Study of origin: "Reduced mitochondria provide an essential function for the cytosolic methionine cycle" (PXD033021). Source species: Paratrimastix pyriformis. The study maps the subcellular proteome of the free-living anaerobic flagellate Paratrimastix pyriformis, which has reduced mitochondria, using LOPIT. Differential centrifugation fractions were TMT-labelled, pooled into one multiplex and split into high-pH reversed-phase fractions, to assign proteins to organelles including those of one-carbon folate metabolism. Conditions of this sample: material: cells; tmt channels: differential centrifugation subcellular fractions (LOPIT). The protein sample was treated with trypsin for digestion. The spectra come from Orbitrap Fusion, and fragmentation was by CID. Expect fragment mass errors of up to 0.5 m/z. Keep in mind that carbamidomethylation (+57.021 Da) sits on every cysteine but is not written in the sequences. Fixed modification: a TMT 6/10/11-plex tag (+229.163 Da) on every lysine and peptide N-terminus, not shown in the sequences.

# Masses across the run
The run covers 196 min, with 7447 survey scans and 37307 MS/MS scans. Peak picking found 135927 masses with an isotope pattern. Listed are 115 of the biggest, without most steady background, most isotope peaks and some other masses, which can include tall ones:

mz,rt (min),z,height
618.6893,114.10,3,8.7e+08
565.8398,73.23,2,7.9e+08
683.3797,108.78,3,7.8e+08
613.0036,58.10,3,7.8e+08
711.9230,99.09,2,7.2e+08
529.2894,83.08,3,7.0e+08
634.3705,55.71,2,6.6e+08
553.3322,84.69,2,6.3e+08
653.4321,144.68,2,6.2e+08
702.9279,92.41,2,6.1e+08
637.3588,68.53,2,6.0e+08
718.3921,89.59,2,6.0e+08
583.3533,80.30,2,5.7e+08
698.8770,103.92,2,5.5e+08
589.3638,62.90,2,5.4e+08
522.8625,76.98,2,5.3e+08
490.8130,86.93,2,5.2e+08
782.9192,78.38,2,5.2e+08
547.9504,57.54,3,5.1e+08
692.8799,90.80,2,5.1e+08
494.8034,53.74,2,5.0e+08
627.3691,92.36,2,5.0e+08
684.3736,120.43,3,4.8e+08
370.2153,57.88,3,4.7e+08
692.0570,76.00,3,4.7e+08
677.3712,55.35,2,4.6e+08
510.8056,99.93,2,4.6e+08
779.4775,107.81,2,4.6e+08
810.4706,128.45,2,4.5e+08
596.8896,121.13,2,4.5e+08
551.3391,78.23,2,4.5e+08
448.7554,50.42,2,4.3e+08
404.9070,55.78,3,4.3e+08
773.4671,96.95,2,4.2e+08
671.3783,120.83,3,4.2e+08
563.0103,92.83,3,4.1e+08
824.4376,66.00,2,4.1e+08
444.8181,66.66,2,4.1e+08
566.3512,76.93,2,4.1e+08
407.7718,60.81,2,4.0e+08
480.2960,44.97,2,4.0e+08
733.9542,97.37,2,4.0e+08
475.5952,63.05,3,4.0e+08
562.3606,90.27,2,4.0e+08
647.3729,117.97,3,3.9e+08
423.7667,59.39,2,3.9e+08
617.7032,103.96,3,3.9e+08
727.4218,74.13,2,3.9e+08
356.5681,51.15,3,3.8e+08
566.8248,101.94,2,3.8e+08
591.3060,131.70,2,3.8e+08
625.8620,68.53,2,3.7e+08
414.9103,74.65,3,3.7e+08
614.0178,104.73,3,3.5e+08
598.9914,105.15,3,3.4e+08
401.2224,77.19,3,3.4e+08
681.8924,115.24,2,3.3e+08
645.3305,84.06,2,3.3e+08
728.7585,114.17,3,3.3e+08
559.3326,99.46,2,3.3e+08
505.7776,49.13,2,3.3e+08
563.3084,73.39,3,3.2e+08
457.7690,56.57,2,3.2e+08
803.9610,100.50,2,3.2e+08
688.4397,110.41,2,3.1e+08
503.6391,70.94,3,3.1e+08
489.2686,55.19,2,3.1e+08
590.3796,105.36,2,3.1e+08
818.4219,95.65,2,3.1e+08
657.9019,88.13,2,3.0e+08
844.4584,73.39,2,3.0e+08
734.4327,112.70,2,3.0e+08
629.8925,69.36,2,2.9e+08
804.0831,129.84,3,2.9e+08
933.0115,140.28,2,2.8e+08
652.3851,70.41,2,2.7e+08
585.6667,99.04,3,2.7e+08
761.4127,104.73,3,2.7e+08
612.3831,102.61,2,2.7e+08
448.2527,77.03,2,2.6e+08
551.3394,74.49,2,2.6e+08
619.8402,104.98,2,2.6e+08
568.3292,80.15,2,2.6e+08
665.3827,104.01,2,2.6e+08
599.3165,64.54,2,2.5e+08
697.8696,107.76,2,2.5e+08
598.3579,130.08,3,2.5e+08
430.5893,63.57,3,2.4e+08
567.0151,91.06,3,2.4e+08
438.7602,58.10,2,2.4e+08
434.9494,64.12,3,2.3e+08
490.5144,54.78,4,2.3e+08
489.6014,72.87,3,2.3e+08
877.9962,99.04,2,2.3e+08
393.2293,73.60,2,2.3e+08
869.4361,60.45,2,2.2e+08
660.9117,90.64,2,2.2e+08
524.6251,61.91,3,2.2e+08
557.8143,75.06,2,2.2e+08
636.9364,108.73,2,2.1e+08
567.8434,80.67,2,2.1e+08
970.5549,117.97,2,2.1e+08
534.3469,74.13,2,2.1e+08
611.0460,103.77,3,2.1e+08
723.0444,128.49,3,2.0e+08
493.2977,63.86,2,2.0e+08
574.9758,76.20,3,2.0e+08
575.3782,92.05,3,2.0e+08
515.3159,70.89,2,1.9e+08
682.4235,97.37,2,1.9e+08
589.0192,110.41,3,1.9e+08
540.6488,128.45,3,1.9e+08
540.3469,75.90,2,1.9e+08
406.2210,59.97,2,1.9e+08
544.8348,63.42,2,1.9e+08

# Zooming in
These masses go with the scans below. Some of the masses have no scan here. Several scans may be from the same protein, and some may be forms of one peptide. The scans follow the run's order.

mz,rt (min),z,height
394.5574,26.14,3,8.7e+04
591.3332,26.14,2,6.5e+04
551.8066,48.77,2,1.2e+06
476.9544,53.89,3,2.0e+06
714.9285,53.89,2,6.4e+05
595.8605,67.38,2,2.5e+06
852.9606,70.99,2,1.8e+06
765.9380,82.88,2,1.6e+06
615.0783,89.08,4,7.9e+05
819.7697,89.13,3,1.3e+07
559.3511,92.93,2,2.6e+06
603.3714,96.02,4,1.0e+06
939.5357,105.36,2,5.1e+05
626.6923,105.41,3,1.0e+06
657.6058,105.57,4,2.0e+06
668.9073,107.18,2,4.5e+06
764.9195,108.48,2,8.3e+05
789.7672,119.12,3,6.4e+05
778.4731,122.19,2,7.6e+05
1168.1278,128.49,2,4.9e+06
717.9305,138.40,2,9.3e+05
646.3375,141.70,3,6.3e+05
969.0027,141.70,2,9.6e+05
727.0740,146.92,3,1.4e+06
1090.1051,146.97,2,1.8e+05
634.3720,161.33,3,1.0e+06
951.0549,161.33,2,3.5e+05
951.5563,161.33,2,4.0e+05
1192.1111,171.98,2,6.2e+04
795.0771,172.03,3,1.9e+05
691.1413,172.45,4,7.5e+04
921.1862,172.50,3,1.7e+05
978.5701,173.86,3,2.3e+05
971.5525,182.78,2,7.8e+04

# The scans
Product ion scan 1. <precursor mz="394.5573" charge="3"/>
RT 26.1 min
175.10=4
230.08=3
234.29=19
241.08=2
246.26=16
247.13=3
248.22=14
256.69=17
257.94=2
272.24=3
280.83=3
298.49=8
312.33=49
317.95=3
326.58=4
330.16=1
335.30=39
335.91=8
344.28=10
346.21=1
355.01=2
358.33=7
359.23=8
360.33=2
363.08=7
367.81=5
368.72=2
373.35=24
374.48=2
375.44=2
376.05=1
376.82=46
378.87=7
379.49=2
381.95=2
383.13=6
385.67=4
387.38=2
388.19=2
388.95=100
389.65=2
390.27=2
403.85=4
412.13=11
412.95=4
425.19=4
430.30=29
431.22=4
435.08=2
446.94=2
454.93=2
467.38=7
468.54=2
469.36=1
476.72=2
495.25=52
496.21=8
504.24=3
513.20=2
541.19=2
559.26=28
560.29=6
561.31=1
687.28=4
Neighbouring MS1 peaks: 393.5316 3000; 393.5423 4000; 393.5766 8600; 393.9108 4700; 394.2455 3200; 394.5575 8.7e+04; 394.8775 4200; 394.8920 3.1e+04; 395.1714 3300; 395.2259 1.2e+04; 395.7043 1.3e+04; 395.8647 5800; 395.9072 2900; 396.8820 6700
Peak annotations: {"y1 +R": 175.10, "y2 +A": 246.26, "y3 +I": 359.23, "y4 +A": 430.30, "y5 +E": 559.26, "y6 +Q": 687.28, "y6(2+)": 344.28, "b1 +Q": 358.33, "b2 +H": 495.25, "b2(2+)": 248.22, "b3(2+) +Q": 312.33, "b4(2+) +E": 376.82, "b5(2+) +A": 412.13, "y6-H2O(2+)": 335.30, "a2": 467.38, "precursor-H2O(3+)": 388.95, "y3+i": 360.33, "y4+i": 431.22, "b2+i": 496.21, "y5+i": 560.29}
First choice: QHQEAIAR, firm
Source protein: Dynein heavy chain 1 (PAPYR_1981, A0ABQ8UXC6)

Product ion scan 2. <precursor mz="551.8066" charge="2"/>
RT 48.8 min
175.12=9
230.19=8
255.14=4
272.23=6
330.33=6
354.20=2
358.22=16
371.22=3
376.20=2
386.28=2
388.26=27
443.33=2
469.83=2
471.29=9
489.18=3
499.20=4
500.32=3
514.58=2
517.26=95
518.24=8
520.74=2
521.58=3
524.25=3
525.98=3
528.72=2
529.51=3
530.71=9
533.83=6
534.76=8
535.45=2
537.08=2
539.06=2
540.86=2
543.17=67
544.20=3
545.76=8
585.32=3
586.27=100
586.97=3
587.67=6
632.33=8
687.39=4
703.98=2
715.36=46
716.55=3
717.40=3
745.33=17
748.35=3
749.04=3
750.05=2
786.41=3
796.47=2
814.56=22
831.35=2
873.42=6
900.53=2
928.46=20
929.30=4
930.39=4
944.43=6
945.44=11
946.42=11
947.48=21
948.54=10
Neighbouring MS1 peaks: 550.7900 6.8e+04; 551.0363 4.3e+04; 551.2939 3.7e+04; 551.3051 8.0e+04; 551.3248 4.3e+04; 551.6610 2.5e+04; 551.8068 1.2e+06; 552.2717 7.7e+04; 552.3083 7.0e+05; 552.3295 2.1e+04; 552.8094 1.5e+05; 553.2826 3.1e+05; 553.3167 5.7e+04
Peak annotations: {"y1 +R": 175.12, "y3 +VN": 388.26, "y4 +E": 517.26, "y5 +D": 632.33, "y6 +L": 745.33, "b1 +Q": 358.22, "b2 +L": 471.29, "b3 +D": 586.27, "b4 +E": 715.36, "b5 +V": 814.56, "b6 +N": 928.46, "y3-NH3": 371.22, "y4-H2O": 499.20, "b5-H2O": 796.47, "a1": 330.33, "a2": 443.33, "a4": 687.39, "a5": 786.41, "precursor-H2O(2+)": 543.17, "y4+i": 518.24, "b4+i": 716.55, "b6+i": 929.30}
First choice: QLDEVNR, firm
Source protein: Dynein heavy chain 1 (PAPYR_1981, A0ABQ8UXC6)

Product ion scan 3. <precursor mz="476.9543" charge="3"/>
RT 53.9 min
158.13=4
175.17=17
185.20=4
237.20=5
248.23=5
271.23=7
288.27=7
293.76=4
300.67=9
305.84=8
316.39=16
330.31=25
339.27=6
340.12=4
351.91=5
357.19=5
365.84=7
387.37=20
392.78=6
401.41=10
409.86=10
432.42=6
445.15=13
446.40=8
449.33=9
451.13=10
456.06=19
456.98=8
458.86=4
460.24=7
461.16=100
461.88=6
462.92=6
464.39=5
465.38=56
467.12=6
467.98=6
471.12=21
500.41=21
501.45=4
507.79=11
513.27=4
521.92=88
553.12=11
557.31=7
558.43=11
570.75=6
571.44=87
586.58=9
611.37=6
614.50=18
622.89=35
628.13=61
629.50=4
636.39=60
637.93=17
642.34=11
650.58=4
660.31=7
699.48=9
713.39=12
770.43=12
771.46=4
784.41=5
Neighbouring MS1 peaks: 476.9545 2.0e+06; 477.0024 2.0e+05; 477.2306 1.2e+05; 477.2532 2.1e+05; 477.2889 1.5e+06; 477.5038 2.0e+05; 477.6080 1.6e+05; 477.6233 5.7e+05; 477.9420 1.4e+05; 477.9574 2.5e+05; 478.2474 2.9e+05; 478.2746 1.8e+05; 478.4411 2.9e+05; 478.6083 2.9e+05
Peak annotations: {"y1 +R": 175.17, "y2 +L": 288.27, "y3 +V": 387.37, "y4 +I": 500.41, "y6 +AQ": 699.48, "y7 +A": 770.43, "b4(2+)": 330.31, "b6(2+) +AA": 401.41, "b7(2+) +Q": 465.38, "b8(2+) +I": 521.92, "b9(2+) +V": 571.44, "b10(2+) +L": 628.13, "y1-NH3": 158.13, "y2-NH3": 271.23, "b4-NH3": 642.34, "precursor-H2O(3+)": 471.12, "y4+i": 501.45, "y7+i": 771.46}
First choice: SRGEAAQIVLR, firm
Source protein: Band 7 domain-containing protein (PAPYR_3000, A0ABQ8UQP2)

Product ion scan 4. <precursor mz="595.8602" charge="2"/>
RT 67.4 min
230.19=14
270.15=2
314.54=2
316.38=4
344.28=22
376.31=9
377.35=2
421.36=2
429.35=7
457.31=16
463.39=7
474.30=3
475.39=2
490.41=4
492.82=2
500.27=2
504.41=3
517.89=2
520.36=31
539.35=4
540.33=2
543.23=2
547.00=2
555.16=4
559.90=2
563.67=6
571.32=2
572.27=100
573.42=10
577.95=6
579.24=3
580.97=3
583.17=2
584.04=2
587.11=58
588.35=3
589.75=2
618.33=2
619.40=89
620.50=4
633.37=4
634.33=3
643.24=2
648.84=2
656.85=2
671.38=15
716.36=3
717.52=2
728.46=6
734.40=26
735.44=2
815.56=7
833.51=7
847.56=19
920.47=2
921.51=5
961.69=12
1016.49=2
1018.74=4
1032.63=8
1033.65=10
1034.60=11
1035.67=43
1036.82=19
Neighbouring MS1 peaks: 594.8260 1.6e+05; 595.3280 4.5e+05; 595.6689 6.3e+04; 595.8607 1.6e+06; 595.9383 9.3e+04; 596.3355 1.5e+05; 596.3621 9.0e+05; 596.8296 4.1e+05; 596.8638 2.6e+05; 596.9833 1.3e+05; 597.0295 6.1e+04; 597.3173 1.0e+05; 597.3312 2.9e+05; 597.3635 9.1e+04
Peak annotations: {"y1 +K": 376.31, "y2 +S": 463.39, "y3 +G": 520.36, "y4 +V": 619.40, "y5 +D": 734.40, "y6 +L": 847.56, "b1 +N": 344.28, "b2 +L": 457.31, "b3 +D": 572.27, "b4 +V": 671.38, "b5 +G": 728.46, "b6 +S": 815.56, "y5-H2O": 716.36, "a1": 316.38, "a2": 429.35, "precursor-H2O(2+)": 587.11, "y1+i": 377.35, "b3+i": 573.42, "y4+i": 620.50, "y5+i": 735.44}
First choice: NLDVGSK, firm
Source protein: Nicotinic receptor-associated protein 1 (PAPYR_5634, A0ABQ8ULT5)

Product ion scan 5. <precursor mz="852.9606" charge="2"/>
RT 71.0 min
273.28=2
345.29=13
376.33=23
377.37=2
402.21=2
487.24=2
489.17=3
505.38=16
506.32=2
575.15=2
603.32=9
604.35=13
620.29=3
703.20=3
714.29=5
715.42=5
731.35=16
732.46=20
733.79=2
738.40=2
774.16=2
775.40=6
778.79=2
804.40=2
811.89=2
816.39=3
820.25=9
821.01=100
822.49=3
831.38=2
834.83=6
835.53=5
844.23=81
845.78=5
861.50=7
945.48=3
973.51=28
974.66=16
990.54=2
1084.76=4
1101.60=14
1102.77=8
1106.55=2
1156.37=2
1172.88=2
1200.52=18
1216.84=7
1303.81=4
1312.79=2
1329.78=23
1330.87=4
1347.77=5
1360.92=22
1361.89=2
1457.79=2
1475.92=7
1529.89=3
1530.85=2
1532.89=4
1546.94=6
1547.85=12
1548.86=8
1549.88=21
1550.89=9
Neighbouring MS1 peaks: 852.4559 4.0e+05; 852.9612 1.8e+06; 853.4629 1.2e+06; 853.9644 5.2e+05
Peak annotations: {"y1 +K": 376.33, "y2 +E": 505.38, "y3 +V": 604.35, "y4 +Q": 732.46, "y5 +E": 861.50, "y6 +L": 974.66, "y8 +NQ": 1216.84, "y9 +S": 1303.81, "y10 +G": 1360.92, "b1 +D": 345.29, "b2 +G": 402.21, "b3 +S": 489.17, "b4 +N": 603.32, "b5 +Q": 731.35, "b7 +LE": 973.51, "b8 +Q": 1101.60, "b9 +V": 1200.52, "b10 +E": 1329.78, "y7-H2O": 1084.76, "b5-NH3": 714.29, "b10-NH3": 1312.79, "a6": 816.39, "a7": 945.48, "precursor-H2O(2+)": 844.23, "y1+i": 377.37, "y2+i": 506.32, "b10+i": 1330.87, "y10+i": 1361.89}
First choice: DGSNQLEQVEK, firm
Source protein: Dynein heavy chain 1 (PAPYR_1981, A0ABQ8UXC6)

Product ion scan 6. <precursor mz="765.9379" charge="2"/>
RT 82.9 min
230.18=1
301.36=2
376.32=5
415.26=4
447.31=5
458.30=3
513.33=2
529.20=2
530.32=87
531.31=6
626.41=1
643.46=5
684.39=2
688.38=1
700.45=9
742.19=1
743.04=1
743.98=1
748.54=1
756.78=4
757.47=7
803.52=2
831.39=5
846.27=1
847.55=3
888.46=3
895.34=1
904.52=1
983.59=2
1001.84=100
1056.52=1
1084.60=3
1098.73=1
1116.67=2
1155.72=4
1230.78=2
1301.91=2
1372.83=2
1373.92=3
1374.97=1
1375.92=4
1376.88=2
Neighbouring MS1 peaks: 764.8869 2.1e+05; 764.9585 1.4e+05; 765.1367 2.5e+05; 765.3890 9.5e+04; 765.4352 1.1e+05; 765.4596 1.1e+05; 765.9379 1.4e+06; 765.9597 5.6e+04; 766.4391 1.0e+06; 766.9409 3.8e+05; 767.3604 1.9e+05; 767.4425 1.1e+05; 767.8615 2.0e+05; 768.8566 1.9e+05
Peak annotations: {"y1 +K": 376.32, "y2 +A": 447.31, "y4 +PV": 643.46, "y5 +G": 700.45, "y6 +F": 847.55, "y8 +PG": 1001.84, "b2 +AN": 415.26, "b3 +D": 530.32, "b5 +PG": 684.39, "b6 +F": 831.39, "b7 +G": 888.46, "b9 +PV": 1084.60, "b10 +A": 1155.72, "b3-NH3": 513.33, "b3+i": 531.31}
First choice: ANDPGFGPVAK, firm
Source protein: Dynein heavy chain 1 (PAPYR_1981, A0ABQ8UXC6)

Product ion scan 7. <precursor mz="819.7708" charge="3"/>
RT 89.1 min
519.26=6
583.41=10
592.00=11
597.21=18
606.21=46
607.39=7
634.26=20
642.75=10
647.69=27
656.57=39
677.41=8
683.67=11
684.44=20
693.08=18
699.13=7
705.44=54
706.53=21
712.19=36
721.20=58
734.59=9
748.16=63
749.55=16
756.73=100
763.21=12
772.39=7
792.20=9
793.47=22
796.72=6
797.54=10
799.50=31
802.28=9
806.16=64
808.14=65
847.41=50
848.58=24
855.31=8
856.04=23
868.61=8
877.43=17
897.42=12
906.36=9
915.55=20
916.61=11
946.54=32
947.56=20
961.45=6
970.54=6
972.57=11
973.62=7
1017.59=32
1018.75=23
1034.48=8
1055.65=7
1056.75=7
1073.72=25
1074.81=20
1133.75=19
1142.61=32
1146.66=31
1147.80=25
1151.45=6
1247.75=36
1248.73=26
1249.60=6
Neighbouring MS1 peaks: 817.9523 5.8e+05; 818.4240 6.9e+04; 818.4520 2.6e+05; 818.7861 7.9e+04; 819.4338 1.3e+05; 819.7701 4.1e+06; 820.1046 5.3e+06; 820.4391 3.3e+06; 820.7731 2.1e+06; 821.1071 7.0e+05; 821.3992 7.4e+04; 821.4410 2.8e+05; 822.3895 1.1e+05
Peak annotations: {"y4": 519.26, "y7 +VTQ": 847.41, "y8 +V": 946.54, "y9 +A": 1017.59, "y10 +E": 1146.66, "y11 +T": 1247.75, "y12(2+) +H": 693.08, "y16(2+)": 877.43, "b4": 705.44, "b6 +PI": 915.55, "b7 +G": 972.57, "b8 +T": 1073.72, "b10(2+) +HT": 656.57, "b11(2+) +E": 721.20, "b12(2+) +A": 756.73, "b13(2+) +V": 806.16, "b15(2+) +VT": 906.36, "b17(2+) +QQ": 1034.48, "b8-H2O": 1055.65, "b3 or b9(2+)": 606.21, "b4+i": 706.53, "y7+i": 848.58, "b6+i": 916.61, "y8+i": 947.56, "b7+i": 973.62, "y9+i": 1018.75, "b8+i": 1074.81, "y10+i": 1147.80, "y11+i": 1248.73}
First choice: YVNVPIGTHTEAVVTQQTDR, firm
Source protein: Band 7 domain-containing protein (PAPYR_3000, A0ABQ8UQP2)

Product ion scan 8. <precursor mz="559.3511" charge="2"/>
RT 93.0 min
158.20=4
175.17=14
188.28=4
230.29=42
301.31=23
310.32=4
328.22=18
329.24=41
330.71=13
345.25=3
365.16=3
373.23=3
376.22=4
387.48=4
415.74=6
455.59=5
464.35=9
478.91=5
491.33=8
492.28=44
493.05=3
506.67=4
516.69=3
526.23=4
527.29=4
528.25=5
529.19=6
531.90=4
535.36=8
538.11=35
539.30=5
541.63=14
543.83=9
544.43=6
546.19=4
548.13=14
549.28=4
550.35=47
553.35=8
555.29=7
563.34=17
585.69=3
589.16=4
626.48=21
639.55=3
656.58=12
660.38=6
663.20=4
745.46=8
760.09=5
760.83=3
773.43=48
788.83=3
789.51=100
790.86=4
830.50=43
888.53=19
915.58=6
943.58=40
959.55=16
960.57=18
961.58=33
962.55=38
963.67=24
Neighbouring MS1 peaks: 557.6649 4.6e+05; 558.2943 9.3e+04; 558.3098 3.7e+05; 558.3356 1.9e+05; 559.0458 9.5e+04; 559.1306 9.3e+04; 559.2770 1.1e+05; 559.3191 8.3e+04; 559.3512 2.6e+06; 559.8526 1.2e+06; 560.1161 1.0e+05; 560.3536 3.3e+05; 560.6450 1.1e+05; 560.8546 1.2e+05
Peak annotations: {"y1 +R": 175.17, "y3 +GL": 345.25, "y5 +PI": 555.29, "y6 +A": 626.48, "y7 +Y": 789.51, "b1 +V": 329.24, "b2 +Y": 492.28, "b3 +A": 563.34, "b4 +P": 660.38, "b5 +I": 773.43, "b6 +G": 830.50, "b7 +L": 943.58, "y3-NH3": 328.22, "a1": 301.31, "a2": 464.35, "a3": 535.36, "a5": 745.46, "a7": 915.58, "precursor-H2O(2+)": 550.35}
First choice: VYAPIGLR, firm
Source protein: Xanthine and CO dehydrogenases maturation factor (PAPYR_7998, A0ABQ8UF04)

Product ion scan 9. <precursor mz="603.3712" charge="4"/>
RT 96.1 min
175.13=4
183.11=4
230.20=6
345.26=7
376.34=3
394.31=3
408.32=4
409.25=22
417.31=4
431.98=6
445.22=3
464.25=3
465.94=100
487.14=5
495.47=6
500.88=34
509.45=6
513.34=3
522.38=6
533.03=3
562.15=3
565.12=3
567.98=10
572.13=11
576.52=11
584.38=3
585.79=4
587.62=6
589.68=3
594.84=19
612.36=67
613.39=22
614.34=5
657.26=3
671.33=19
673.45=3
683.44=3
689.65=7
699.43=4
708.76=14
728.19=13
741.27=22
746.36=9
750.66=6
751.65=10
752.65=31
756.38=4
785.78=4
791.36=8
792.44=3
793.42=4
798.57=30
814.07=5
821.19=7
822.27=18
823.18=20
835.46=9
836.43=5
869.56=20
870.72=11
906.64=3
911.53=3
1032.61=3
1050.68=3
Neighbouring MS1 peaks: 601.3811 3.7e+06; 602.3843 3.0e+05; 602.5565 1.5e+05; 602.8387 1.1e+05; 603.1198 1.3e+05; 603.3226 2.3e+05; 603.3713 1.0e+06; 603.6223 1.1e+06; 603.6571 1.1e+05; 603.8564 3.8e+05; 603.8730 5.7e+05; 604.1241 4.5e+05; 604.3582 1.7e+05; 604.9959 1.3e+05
Peak annotations: {"y1 +R": 175.13, "y5": 612.36, "y8 +PSD": 911.53, "y11(2+) +IVK": 741.27, "y12(2+) +D": 798.57, "b1 +D": 345.26, "b4(2+) +KLD": 465.94, "b6(2+) +IV": 572.13, "b7(2+) +K": 750.66, "b7(3+)": 500.88, "b13(3+)": 708.76, "b14(3+) +I": 746.36, "y5+i": 613.39}
First choice: DKLDIVKPSDPNLIR, good
Source protein: Dynein heavy chain 1 (PAPYR_1981, A0ABQ8UXC6)

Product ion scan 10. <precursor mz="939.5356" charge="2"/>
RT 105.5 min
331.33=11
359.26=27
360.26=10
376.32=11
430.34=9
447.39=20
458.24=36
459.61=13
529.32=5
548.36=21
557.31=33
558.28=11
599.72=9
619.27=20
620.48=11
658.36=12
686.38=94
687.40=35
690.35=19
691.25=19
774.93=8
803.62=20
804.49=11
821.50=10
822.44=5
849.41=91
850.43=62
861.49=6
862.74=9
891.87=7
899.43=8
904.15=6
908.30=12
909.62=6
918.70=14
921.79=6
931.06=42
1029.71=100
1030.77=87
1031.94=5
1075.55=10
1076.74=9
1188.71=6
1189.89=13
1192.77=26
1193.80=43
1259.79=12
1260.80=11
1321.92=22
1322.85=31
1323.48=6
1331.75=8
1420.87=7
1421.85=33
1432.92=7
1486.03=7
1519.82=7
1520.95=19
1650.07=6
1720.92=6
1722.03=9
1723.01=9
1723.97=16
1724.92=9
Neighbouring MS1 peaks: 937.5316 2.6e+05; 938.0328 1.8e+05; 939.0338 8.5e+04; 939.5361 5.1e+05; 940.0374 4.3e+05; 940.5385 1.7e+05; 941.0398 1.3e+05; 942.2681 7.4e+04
Peak annotations: {"y1 +K": 376.32, "y2 +A": 447.39, "y3 +T": 548.36, "y4 +A": 619.27, "y5 +A": 690.35, "y6 +L": 803.62, "y8 +PE": 1029.71, "y9 +Y": 1192.77, "y10 +E": 1321.92, "y11 +V": 1420.87, "y12 +V": 1519.82, "b1 +E": 359.26, "b2 +V": 458.24, "b3 +V": 557.31, "b4 +E": 686.38, "b5 +Y": 849.41, "b7 +PE": 1075.55, "b8 +L": 1188.71, "b9 +A": 1259.79, "a1": 331.33, "a3": 529.32, "a4": 658.36, "a5": 821.50, "a2 or y2-NH3": 430.34, "b3+i": 558.28, "b4+i": 687.40, "y6+i": 804.49, "b5+i": 850.43, "b9+i": 1260.80}
First choice: EVVEYPELAATAK, firm
Source protein: Dynein heavy chain 1 (PAPYR_1981, A0ABQ8UXC6)

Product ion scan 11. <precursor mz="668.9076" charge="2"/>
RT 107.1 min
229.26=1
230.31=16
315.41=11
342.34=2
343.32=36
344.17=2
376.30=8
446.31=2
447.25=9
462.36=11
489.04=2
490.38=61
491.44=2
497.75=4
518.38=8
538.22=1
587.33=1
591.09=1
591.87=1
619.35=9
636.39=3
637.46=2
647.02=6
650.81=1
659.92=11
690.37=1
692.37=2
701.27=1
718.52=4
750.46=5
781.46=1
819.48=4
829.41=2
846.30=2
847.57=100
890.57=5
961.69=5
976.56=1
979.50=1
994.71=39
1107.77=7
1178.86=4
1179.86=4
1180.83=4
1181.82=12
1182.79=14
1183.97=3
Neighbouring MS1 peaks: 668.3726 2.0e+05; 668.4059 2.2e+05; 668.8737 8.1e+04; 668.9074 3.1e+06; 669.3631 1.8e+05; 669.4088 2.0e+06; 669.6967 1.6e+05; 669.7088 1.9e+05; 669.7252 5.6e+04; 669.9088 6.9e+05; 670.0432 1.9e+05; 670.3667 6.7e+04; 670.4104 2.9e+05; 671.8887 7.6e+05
Peak annotations: {"y1 +K": 376.30, "y3 +LF": 636.39, "y4 +N": 750.46, "y5 +P": 847.57, "y6 +M(+15.99)": 994.71, "y6(2+)": 497.75, "b1 +L": 343.32, "b2 +M(+15.99)": 490.38, "b6": 961.69, "y3-NH3": 619.35, "a1": 315.41, "a2": 462.36, "precursor-H2O(2+)": 659.92, "b2+i": 491.44}
First choice: LM(+15.99)PNLFK, good
Source protein: Dynein heavy chain 1 (PAPYR_1981, A0ABQ8UXC6)

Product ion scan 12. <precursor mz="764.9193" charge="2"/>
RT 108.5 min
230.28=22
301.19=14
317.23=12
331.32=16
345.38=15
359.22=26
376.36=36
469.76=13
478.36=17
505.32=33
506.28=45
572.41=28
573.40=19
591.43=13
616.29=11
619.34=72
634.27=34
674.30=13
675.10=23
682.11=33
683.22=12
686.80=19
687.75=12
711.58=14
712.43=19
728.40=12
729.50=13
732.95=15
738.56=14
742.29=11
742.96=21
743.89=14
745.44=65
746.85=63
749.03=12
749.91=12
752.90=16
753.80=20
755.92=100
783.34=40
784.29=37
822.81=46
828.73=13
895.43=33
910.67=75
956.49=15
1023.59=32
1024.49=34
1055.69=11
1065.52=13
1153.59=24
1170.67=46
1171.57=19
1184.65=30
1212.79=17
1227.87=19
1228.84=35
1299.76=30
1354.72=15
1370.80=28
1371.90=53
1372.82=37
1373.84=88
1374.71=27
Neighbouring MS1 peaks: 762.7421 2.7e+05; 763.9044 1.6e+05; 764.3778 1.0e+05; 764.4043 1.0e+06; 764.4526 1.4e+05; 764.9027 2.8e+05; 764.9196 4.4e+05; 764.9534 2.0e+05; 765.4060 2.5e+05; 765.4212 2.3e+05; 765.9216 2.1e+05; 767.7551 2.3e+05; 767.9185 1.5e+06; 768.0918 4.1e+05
Peak annotations: {"y1 +K": 376.36, "y2 +E": 505.32, "y3 +E": 634.27, "y6 +LFE": 1023.59, "y7 +F": 1170.67, "b1 +E": 359.22, "b2 +F": 506.28, "b3 +L": 619.34, "b5 +FE": 895.43, "b6 +E": 1024.49, "b7 +E": 1153.59, "y3-H2O": 616.29, "a1": 331.32, "a2": 478.36, "a3": 591.43, "precursor-H2O(2+)": 755.92, "y7+i": 1171.57}
First choice: EFLFEEEK, good
Source protein: Dynein heavy chain 1 (PAPYR_1981, A0ABQ8UXC6)

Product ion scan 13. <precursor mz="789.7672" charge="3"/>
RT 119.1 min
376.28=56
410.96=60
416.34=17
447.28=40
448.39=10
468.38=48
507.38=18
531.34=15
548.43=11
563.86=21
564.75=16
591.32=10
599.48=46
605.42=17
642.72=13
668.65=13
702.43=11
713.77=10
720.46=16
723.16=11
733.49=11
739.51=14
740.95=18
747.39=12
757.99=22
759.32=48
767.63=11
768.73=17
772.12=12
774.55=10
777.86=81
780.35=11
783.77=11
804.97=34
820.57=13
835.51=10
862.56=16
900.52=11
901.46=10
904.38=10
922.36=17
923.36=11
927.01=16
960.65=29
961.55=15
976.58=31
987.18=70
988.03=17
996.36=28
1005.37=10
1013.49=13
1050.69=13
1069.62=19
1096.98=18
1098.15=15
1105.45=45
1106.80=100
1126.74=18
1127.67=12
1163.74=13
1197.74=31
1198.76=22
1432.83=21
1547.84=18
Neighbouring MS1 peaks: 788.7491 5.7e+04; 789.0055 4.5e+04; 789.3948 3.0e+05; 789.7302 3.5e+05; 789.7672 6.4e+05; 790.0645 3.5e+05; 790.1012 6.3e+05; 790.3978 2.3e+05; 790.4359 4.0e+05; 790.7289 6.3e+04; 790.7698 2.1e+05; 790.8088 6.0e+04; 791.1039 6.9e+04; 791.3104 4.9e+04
Peak annotations: {"y1 +K": 376.28, "y2 +K": 733.49, "y3 +S": 820.57, "y3(2+)": 410.96, "y4(2+) +D": 468.38, "y5 +D": 1050.69, "y6 +L": 1163.74, "y9(2+) +NTV": 739.51, "y10(2+) +M": 804.97, "y11(2+) +D": 862.56, "y12(2+) +E": 927.01, "y13(2+) +V": 976.58, "b1 +W": 416.34, "b4 +VED": 759.32, "b7 +MNT": 1105.45, "b10 +VLD": 1432.83, "b11 +D": 1547.84, "b11(2+)": 774.55}
First choice: WVEDMNTVLDDSKK, firm
Source protein: Dynein heavy chain 1 (PAPYR_1981, A0ABQ8UXC6)

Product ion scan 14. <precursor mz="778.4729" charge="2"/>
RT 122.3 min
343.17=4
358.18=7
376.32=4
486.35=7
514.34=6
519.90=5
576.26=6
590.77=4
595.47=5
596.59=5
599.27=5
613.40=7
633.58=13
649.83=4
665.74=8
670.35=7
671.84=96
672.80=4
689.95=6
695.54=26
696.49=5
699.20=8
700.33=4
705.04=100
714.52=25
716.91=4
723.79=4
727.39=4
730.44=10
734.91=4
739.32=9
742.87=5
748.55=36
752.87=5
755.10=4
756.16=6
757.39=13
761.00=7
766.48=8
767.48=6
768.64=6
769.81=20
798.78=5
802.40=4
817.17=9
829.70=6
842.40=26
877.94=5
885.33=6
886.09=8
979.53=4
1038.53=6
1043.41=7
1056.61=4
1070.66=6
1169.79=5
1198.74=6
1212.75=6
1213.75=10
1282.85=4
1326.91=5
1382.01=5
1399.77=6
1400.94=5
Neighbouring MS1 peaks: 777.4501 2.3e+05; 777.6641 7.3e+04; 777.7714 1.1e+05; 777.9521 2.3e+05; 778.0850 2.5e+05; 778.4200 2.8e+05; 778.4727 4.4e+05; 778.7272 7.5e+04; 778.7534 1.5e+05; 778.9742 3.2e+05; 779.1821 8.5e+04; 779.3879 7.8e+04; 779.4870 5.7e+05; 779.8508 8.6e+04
Peak annotations: {"y6": 714.52, "y9 +LQD": 1070.66, "y10 +Q": 1198.74, "b1 +Q": 358.18, "b2 +Q": 486.35, "b3 +L": 599.27, "b4 +Q": 727.39, "b5 +D": 842.40, "b7 +LT": 1056.61, "b8 +L": 1169.79, "b9 +L": 1282.85, "b10 +V": 1382.01, "b7-H2O": 1038.53, "precursor-H2O(2+)": 769.81}
First choice: QQLQDLTLLVR, firm
Source protein: Dynein heavy chain 1 (PAPYR_1981, A0ABQ8UXC6)

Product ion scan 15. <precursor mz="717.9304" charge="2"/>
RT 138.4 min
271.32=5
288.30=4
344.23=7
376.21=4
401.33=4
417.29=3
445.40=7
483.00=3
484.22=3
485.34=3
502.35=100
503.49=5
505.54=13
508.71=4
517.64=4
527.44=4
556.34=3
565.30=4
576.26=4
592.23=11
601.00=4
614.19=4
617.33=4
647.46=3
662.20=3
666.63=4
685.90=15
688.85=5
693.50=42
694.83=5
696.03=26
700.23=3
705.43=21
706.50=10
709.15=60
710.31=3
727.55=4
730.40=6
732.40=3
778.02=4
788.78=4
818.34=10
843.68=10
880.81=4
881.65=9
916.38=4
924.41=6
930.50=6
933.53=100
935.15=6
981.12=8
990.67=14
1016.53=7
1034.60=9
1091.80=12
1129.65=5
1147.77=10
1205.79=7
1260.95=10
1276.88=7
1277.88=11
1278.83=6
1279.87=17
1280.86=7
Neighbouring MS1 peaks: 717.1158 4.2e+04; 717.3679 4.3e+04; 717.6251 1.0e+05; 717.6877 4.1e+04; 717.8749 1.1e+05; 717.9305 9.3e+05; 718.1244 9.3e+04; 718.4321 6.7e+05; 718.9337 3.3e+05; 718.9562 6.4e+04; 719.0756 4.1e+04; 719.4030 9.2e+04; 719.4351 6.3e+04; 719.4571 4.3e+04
Peak annotations: {"y2 +LR": 288.30, "y3 +L": 401.33, "y4 +T": 502.35, "y5 +D": 617.33, "y6 +L": 730.40, "y7 +I": 843.68, "y8 +F": 990.67, "y9 +T": 1091.80, "b1 +N": 344.23, "b2 +T": 445.40, "b3 +F": 592.23, "b4 +I": 705.43, "b5 +L": 818.34, "b6 +D": 933.53, "b7 +T": 1034.60, "b8 +L": 1147.77, "b9 +L": 1260.95, "b6-NH3": 916.38, "b7-H2O": 1016.53, "b8-H2O": 1129.65, "a2": 417.29, "precursor-H2O(2+)": 709.15, "y4+i": 503.49, "b4+i": 706.50}
First choice: NTFILDTLLR, firm
Source protein: Dynein heavy chain 1 (PAPYR_1981, A0ABQ8UXC6)

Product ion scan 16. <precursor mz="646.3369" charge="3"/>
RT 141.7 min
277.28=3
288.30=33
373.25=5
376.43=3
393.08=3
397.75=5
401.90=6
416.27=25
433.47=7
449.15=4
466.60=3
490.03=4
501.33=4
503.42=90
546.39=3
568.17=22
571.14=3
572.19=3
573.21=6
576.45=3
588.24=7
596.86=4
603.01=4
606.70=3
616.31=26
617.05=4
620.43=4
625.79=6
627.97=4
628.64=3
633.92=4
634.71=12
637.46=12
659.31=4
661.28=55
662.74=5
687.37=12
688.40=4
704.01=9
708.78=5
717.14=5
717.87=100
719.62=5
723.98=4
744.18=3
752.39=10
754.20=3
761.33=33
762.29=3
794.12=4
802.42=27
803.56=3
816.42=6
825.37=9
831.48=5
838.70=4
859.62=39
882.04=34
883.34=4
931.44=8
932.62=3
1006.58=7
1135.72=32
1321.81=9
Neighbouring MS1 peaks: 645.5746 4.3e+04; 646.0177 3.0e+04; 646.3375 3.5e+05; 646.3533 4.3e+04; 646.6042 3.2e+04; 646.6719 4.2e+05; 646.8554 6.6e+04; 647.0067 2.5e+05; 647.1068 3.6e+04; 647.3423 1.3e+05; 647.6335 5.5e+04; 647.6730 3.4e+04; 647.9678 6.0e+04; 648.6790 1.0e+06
Peak annotations: {"y2 +LR": 288.30, "y3 +Q": 416.27, "y4 +S": 503.42, "y5 +I": 616.31, "y6 +W": 802.42, "y6(2+)": 401.90, "y7 +E": 931.44, "y10(2+) +GDF": 625.79, "b3 +GVD": 501.33, "b5 +SV": 687.37, "b7 +GD": 859.62, "b8 +F": 1006.58, "b9 +E": 1135.72, "b9(2+)": 568.17, "b10 +W": 1321.81, "b10(2+)": 661.28, "b11(2+) +I": 717.87, "b12(2+) +S": 761.33, "b13(2+) +Q": 825.37, "b14(2+) +L": 882.04, "b12-H2O(2+)": 752.39, "b5+i": 688.40, "y6+i": 803.56, "y7+i": 932.62}
First choice: GVDSVGDFEWISQLR, firm
Source protein: Dynein heavy chain 1 (PAPYR_1981, A0ABQ8UXC6)

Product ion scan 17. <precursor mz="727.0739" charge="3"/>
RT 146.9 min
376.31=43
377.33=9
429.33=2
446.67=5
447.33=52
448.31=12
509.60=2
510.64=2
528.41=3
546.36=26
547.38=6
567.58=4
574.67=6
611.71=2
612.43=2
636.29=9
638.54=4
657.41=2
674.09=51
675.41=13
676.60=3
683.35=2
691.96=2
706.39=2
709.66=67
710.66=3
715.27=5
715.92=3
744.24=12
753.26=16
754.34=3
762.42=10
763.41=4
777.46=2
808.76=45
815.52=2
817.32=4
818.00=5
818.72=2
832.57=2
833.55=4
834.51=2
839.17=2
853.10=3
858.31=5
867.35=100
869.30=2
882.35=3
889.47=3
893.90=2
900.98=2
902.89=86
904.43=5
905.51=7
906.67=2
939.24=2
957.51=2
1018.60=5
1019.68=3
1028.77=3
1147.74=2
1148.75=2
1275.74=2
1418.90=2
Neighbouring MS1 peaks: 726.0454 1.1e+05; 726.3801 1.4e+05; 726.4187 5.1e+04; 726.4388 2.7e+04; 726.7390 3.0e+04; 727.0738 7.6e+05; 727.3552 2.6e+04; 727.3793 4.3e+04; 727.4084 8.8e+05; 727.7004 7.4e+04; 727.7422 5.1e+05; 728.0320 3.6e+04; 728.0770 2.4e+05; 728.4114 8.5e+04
Peak annotations: {"y1 +K": 376.31, "y2 +A": 447.33, "y3 +V": 546.36, "y4 +E": 675.41, "y5 +S": 762.42, "y6 +A": 833.55, "y7 +A": 904.43, "b4": 706.39, "b5 +A": 777.46, "b6 +Q": 905.51, "b7 +I": 1018.60, "b8 +E": 1147.74, "b9 +Q": 1275.74, "b10(2+) +A": 674.09, "b11(2+) +A": 709.66, "b12(2+) +S": 753.26, "b14(2+) +EV": 867.35, "b15(2+) +A": 902.89, "y3-H2O": 528.41, "y6-H2O": 815.52, "b12-H2O(2+)": 744.24, "b13-H2O(2+)": 808.76, "y2+i": 448.31, "y3+i": 547.38, "y4+i": 676.60, "y5+i": 763.41, "y6+i": 834.51, "b6+i": 906.67, "b7+i": 1019.68, "b8+i": 1148.75}
First choice: FTDLAQIEQAASEVAK, firm
Source protein: Dynein heavy chain 1 (PAPYR_1981, A0ABQ8UXC6)

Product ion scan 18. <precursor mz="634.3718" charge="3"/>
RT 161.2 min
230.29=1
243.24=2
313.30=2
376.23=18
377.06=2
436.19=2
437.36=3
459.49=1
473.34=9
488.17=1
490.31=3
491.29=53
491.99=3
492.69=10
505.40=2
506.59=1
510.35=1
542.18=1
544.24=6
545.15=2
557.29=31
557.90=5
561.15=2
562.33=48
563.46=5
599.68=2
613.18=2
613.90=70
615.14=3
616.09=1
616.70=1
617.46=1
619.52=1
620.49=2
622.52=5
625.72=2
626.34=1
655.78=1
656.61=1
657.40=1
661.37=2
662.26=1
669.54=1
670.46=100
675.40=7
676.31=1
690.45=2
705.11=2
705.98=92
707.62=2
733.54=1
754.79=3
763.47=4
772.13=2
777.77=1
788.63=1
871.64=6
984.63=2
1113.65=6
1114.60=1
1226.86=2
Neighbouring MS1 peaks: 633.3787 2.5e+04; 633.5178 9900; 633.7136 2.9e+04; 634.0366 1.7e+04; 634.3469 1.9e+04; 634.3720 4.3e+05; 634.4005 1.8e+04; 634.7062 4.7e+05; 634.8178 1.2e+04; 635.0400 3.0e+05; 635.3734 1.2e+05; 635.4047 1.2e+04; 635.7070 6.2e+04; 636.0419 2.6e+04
Peak annotations: {"y1 +K": 376.23, "y2 +D": 491.29, "y3 +A": 562.33, "y4 +L": 675.40, "b6": 871.64, "b7(2+) +L": 492.69, "b8 +E": 1113.65, "b8(2+)": 557.29, "b9 +L": 1226.86, "b9(2+)": 613.90, "b10(2+) +L": 670.46, "b11(2+) +A": 705.98, "b12(2+) +D": 763.47, "y2-H2O": 473.34, "y3-H2O": 544.24, "y1+i": 377.06, "y3-H2O+i": 545.15, "y3+i": 563.46, "y4+i": 676.31, "b8+i": 1114.60}
First choice: GLEDQVLELLADK, firm
Source protein: Dynein heavy chain 1 (PAPYR_1981, A0ABQ8UXC6)

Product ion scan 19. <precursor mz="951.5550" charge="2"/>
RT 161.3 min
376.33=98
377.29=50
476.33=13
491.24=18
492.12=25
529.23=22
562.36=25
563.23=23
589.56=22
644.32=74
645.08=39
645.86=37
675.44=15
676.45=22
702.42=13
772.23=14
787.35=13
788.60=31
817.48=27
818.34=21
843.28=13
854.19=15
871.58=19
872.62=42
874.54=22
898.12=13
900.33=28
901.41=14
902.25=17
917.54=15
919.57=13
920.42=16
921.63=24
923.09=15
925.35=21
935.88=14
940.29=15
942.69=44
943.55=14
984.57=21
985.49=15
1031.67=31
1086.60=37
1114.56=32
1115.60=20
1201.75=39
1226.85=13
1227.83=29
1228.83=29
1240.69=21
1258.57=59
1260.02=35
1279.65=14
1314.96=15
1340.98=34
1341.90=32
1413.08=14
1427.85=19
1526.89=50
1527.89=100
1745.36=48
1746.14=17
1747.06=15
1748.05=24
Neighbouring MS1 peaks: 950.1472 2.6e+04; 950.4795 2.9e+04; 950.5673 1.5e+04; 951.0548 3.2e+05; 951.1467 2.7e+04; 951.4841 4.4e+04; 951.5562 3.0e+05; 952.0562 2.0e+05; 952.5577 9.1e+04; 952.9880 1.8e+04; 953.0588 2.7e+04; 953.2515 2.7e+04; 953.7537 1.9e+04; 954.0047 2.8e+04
Peak annotations: {"y1 +K": 376.33, "y2 +D": 491.24, "y3 +A": 562.36, "y4 +L": 675.44, "y5 +L": 788.60, "y6 +E": 917.54, "b3 +GLE": 529.23, "b4 +D": 644.32, "b5 +Q": 772.23, "b6 +V": 871.58, "b7 +L": 984.57, "b9 +EL": 1226.85, "y9-NH3": 1240.69, "b7+i": 985.49}
First choice: GLEDQVLELLADK picked at isotope +1, tentative; alternatively GLEDQ(+0.98)VLELLADK, tentative
Source protein: Dynein heavy chain 1 (PAPYR_1981, A0ABQ8UXC6)

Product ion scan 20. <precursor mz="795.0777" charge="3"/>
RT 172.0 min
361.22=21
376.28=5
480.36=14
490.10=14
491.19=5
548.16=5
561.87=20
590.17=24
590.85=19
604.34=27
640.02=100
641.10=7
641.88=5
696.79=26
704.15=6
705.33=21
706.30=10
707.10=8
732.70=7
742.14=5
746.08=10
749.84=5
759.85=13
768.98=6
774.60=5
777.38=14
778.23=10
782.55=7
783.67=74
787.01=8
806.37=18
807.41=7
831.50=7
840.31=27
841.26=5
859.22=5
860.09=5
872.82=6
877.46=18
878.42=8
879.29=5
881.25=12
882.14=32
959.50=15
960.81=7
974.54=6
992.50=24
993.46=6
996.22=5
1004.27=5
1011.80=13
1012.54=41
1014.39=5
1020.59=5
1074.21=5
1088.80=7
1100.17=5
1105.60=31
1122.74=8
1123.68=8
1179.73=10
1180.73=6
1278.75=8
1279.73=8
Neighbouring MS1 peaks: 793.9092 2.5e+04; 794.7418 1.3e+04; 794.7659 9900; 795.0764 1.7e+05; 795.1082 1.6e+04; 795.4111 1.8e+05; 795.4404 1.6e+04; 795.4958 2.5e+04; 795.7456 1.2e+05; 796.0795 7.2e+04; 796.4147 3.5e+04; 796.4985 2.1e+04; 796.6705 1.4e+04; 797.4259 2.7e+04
Peak annotations: {"y2 +WR": 361.22, "y4 +NE": 604.34, "y5 +T": 705.33, "y6 +T": 806.37, "y7 +A": 877.46, "y8 +D": 992.50, "y9 +L": 1105.60, "b7": 959.50, "b7(2+)": 480.36, "b8 +Y": 1122.74, "b8(2+)": 561.87, "b9 +G": 1179.73, "b9(2+)": 590.17, "b10 +V": 1278.75, "b10(2+)": 640.02, "b11(2+) +L": 696.79, "b14(2+) +DAT": 840.31, "y8-H2O": 974.54, "y5+i": 706.30, "y6+i": 807.41, "y7+i": 878.42, "y8+i": 993.46, "b9+i": 1180.73, "b10+i": 1279.73}
First choice: SIGPFDLYGVLDATTNEWR, firm
Source protein: Dynein heavy chain 1 (PAPYR_1981, A0ABQ8UXC6)

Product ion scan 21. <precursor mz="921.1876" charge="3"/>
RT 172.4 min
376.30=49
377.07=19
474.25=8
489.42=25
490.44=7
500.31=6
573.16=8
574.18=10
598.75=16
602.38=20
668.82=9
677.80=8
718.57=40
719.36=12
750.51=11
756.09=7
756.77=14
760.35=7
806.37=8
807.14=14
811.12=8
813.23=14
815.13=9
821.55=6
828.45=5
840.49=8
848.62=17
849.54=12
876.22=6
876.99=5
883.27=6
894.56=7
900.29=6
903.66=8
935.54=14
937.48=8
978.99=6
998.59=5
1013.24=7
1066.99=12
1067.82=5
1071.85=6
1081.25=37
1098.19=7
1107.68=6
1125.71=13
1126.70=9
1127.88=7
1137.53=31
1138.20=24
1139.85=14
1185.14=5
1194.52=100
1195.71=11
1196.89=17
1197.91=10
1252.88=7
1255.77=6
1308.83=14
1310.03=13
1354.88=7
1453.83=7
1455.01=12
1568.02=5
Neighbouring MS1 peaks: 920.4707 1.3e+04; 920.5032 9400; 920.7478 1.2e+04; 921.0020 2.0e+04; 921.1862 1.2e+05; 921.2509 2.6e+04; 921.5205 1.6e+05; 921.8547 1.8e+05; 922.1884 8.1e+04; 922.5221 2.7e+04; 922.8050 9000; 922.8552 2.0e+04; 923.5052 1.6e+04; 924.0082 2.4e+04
Peak annotations: {"y1 +K": 376.30, "y2 +I": 489.42, "y3 +L": 602.38, "y5 +GF": 806.37, "y6 +E": 935.54, "y9 +GAM": 1194.52, "y11 +GG": 1308.83, "y20(2+)": 1066.99, "b2 +ML": 474.25, "b9": 1125.71, "b10 +A": 1196.89, "b12 +GT": 1354.88, "b13 +V": 1453.83, "b14(2+) +G": 756.09, "b15 +G": 1568.02, "b16(2+) +G": 813.23, "b17(2+) +A": 848.62, "b9-H2O": 1107.68, "b12-H2O(2+)": 668.82, "b13-H2O(2+)": 718.57, "y8 or b22(2+)": 1137.53, "y2+i": 490.44, "b9+i": 1126.70, "y9+i": 1195.71, "b10+i": 1197.91}
First choice: MLVGPDGLIAGTVGGGAMEGFLIK, firm
Source protein: Xanthine and CO dehydrogenases maturation factor (PAPYR_7998, A0ABQ8UF04)

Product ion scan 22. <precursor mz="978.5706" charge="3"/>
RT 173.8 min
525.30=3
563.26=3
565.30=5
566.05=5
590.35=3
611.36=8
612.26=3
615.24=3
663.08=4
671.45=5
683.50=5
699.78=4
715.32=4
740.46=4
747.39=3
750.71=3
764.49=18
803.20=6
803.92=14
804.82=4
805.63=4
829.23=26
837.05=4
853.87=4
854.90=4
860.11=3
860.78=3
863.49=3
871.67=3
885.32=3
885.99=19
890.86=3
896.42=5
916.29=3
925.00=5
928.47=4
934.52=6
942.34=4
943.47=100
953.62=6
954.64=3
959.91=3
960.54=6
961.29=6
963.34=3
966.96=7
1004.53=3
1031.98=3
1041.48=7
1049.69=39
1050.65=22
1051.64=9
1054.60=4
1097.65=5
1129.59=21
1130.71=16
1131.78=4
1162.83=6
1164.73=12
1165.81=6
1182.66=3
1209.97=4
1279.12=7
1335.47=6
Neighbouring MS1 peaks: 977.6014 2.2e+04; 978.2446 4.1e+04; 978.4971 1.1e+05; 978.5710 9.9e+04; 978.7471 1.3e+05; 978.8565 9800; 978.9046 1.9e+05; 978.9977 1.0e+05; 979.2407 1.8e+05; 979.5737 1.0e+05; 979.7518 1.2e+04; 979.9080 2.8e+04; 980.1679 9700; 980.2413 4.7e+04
Peak annotations: {"y5": 611.36, "y6 +E": 740.46, "y9 +PVL": 1049.69, "y10 +D": 1164.73, "b3 +FGR": 590.35, "b12(2+)": 764.49, "b13(2+) +E": 829.23, "b14(2+) +I": 885.99, "b15(2+) +D": 943.47, "b18(2+) +PVL": 1097.65, "y5+i": 612.26, "y9+i": 1050.65, "y10+i": 1165.81}
First choice: FGRPVLLESLGEEIDPVLEPILLR, firm
Source protein: Dynein heavy chain 1 (PAPYR_1981, A0ABQ8UXC6)

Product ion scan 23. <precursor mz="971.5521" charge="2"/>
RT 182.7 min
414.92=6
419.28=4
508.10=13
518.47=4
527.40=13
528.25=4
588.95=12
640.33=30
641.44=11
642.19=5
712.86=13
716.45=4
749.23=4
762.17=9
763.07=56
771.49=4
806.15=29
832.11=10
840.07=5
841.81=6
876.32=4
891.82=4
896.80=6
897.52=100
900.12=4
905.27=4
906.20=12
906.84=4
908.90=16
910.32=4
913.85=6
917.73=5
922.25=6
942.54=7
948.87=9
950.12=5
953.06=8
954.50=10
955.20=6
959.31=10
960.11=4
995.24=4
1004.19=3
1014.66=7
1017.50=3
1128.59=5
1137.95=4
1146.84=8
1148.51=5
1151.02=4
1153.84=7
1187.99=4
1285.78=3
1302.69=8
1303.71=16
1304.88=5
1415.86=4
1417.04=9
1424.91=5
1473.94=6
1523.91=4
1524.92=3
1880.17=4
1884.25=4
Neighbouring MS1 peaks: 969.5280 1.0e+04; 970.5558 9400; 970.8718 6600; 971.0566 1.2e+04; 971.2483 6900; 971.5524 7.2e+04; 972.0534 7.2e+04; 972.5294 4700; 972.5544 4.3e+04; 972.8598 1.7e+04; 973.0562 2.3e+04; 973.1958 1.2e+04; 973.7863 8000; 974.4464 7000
Peak annotations: {"y4": 419.28, "y5 +V": 518.47, "y12": 1302.69, "y13 +L": 1415.86, "b3 +AIL": 527.40, "b4 +L": 640.33, "b11": 1424.91, "b12 +V": 1523.91, "y12-NH3": 1285.78, "b3+i": 528.25, "b4+i": 641.44, "b12+i": 1524.92}
First choice: AILLPQETVDDVSSLL, good
Source protein: Band 7 domain-containing protein (PAPYR_3000, A0ABQ8UQP2)

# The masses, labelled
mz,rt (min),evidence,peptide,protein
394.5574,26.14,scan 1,QHQEAIAR,Dynein heavy chain 1 (A0ABQ8UXC6)
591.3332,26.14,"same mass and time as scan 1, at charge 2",QHQEAIAR,Dynein heavy chain 1 (A0ABQ8UXC6)
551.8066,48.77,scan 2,QLDEVNR,Dynein heavy chain 1 (A0ABQ8UXC6)
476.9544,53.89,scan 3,SRGEAAQIVLR,Band 7 domain-containing protein (A0ABQ8UQP2)
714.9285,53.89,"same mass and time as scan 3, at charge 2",SRGEAAQIVLR,Band 7 domain-containing protein (A0ABQ8UQP2)
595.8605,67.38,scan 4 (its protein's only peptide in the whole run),NLDVGSK,Nicotinic receptor-associated protein 1 (A0ABQ8ULT5) (rests on one peptide)
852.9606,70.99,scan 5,DGSNQLEQVEK,Dynein heavy chain 1 (A0ABQ8UXC6)
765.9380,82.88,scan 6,ANDPGFGPVAK,Dynein heavy chain 1 (A0ABQ8UXC6)
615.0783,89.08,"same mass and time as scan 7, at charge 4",YVNVPIGTHTEAVVTQQTDR,Band 7 domain-containing protein (A0ABQ8UQP2)
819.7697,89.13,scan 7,YVNVPIGTHTEAVVTQQTDR,Band 7 domain-containing protein (A0ABQ8UQP2)
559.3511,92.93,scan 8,VYAPIGLR,Xanthine and CO dehydrogenases maturation factor (A0ABQ8UF04)
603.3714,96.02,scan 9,DKLDIVKPSDPNLIR,Dynein heavy chain 1 (A0ABQ8UXC6)
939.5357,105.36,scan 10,EVVEYPELAATAK,Dynein heavy chain 1 (A0ABQ8UXC6)
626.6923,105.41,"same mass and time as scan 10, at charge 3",EVVEYPELAATAK,Dynein heavy chain 1 (A0ABQ8UXC6)
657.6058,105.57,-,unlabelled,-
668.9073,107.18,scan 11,LM(+15.99)PNLFK,Dynein heavy chain 1 (A0ABQ8UXC6)
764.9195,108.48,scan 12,EFLFEEEK,Dynein heavy chain 1 (A0ABQ8UXC6)
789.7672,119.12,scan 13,WVEDMNTVLDDSKK,Dynein heavy chain 1 (A0ABQ8UXC6)
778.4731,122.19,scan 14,QQLQDLTLLVR,Dynein heavy chain 1 (A0ABQ8UXC6)
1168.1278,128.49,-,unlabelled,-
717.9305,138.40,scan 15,NTFILDTLLR,Dynein heavy chain 1 (A0ABQ8UXC6)
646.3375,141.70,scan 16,GVDSVGDFEWISQLR,Dynein heavy chain 1 (A0ABQ8UXC6)
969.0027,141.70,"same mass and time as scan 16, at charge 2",GVDSVGDFEWISQLR,Dynein heavy chain 1 (A0ABQ8UXC6)
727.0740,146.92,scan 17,FTDLAQIEQAASEVAK,Dynein heavy chain 1 (A0ABQ8UXC6)
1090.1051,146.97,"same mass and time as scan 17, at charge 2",FTDLAQIEQAASEVAK,Dynein heavy chain 1 (A0ABQ8UXC6)
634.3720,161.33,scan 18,GLEDQVLELLADK,Dynein heavy chain 1 (A0ABQ8UXC6)
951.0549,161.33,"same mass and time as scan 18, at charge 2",GLEDQVLELLADK,Dynein heavy chain 1 (A0ABQ8UXC6)
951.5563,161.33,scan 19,GLEDQVLELLADK picked at isotope +1 (uncertain),Dynein heavy chain 1 (A0ABQ8UXC6)
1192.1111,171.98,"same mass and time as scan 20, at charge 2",SIGPFDLYGVLDATTNEWR,Dynein heavy chain 1 (A0ABQ8UXC6)
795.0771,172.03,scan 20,SIGPFDLYGVLDATTNEWR,Dynein heavy chain 1 (A0ABQ8UXC6)
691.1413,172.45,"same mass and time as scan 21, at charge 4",MLVGPDGLIAGTVGGGAMEGFLIK,Xanthine and CO dehydrogenases maturation factor (A0ABQ8UF04)
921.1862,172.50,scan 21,MLVGPDGLIAGTVGGGAMEGFLIK,Xanthine and CO dehydrogenases maturation factor (A0ABQ8UF04)
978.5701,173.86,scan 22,FGRPVLLESLGEEIDPVLEPILLR,Dynein heavy chain 1 (A0ABQ8UXC6)
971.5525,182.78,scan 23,AILLPQETVDDVSSLL,Band 7 domain-containing protein (A0ABQ8UQP2)

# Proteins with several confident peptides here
- Scans 1, 2, 5, 6, 9, 10, 11, 12, 13, 14, 15, 16, 17, 18, 19, 20 and 22: 16 peptides of Dynein heavy chain 1 (PAPYR_1981, A0ABQ8UXC6). These scans cover residues 691-697, 1000-1015, 1040-1052, 1175-1182, 1399-1409, 1589-1599, 1631-1645, 1784-1791, 2049-2067, 2099-2112, 2351-2360, 3157-3167, 3253-3259, 3437-3451, 3459-3482 and 3575-3587 of its 4447 residues.
- Scans 3, 7 and 23: 3 peptides of Band 7 domain-containing protein (PAPYR_3000, A0ABQ8UQP2). These scans cover residues 91-110, 252-262 and 331-346 of its 353 residues.
- Scans 8 and 21: 2 peptides of Xanthine and CO dehydrogenases maturation factor (PAPYR_7998, A0ABQ8UF04). These scans cover residues 148-171 and 507-514 of its 557 residues.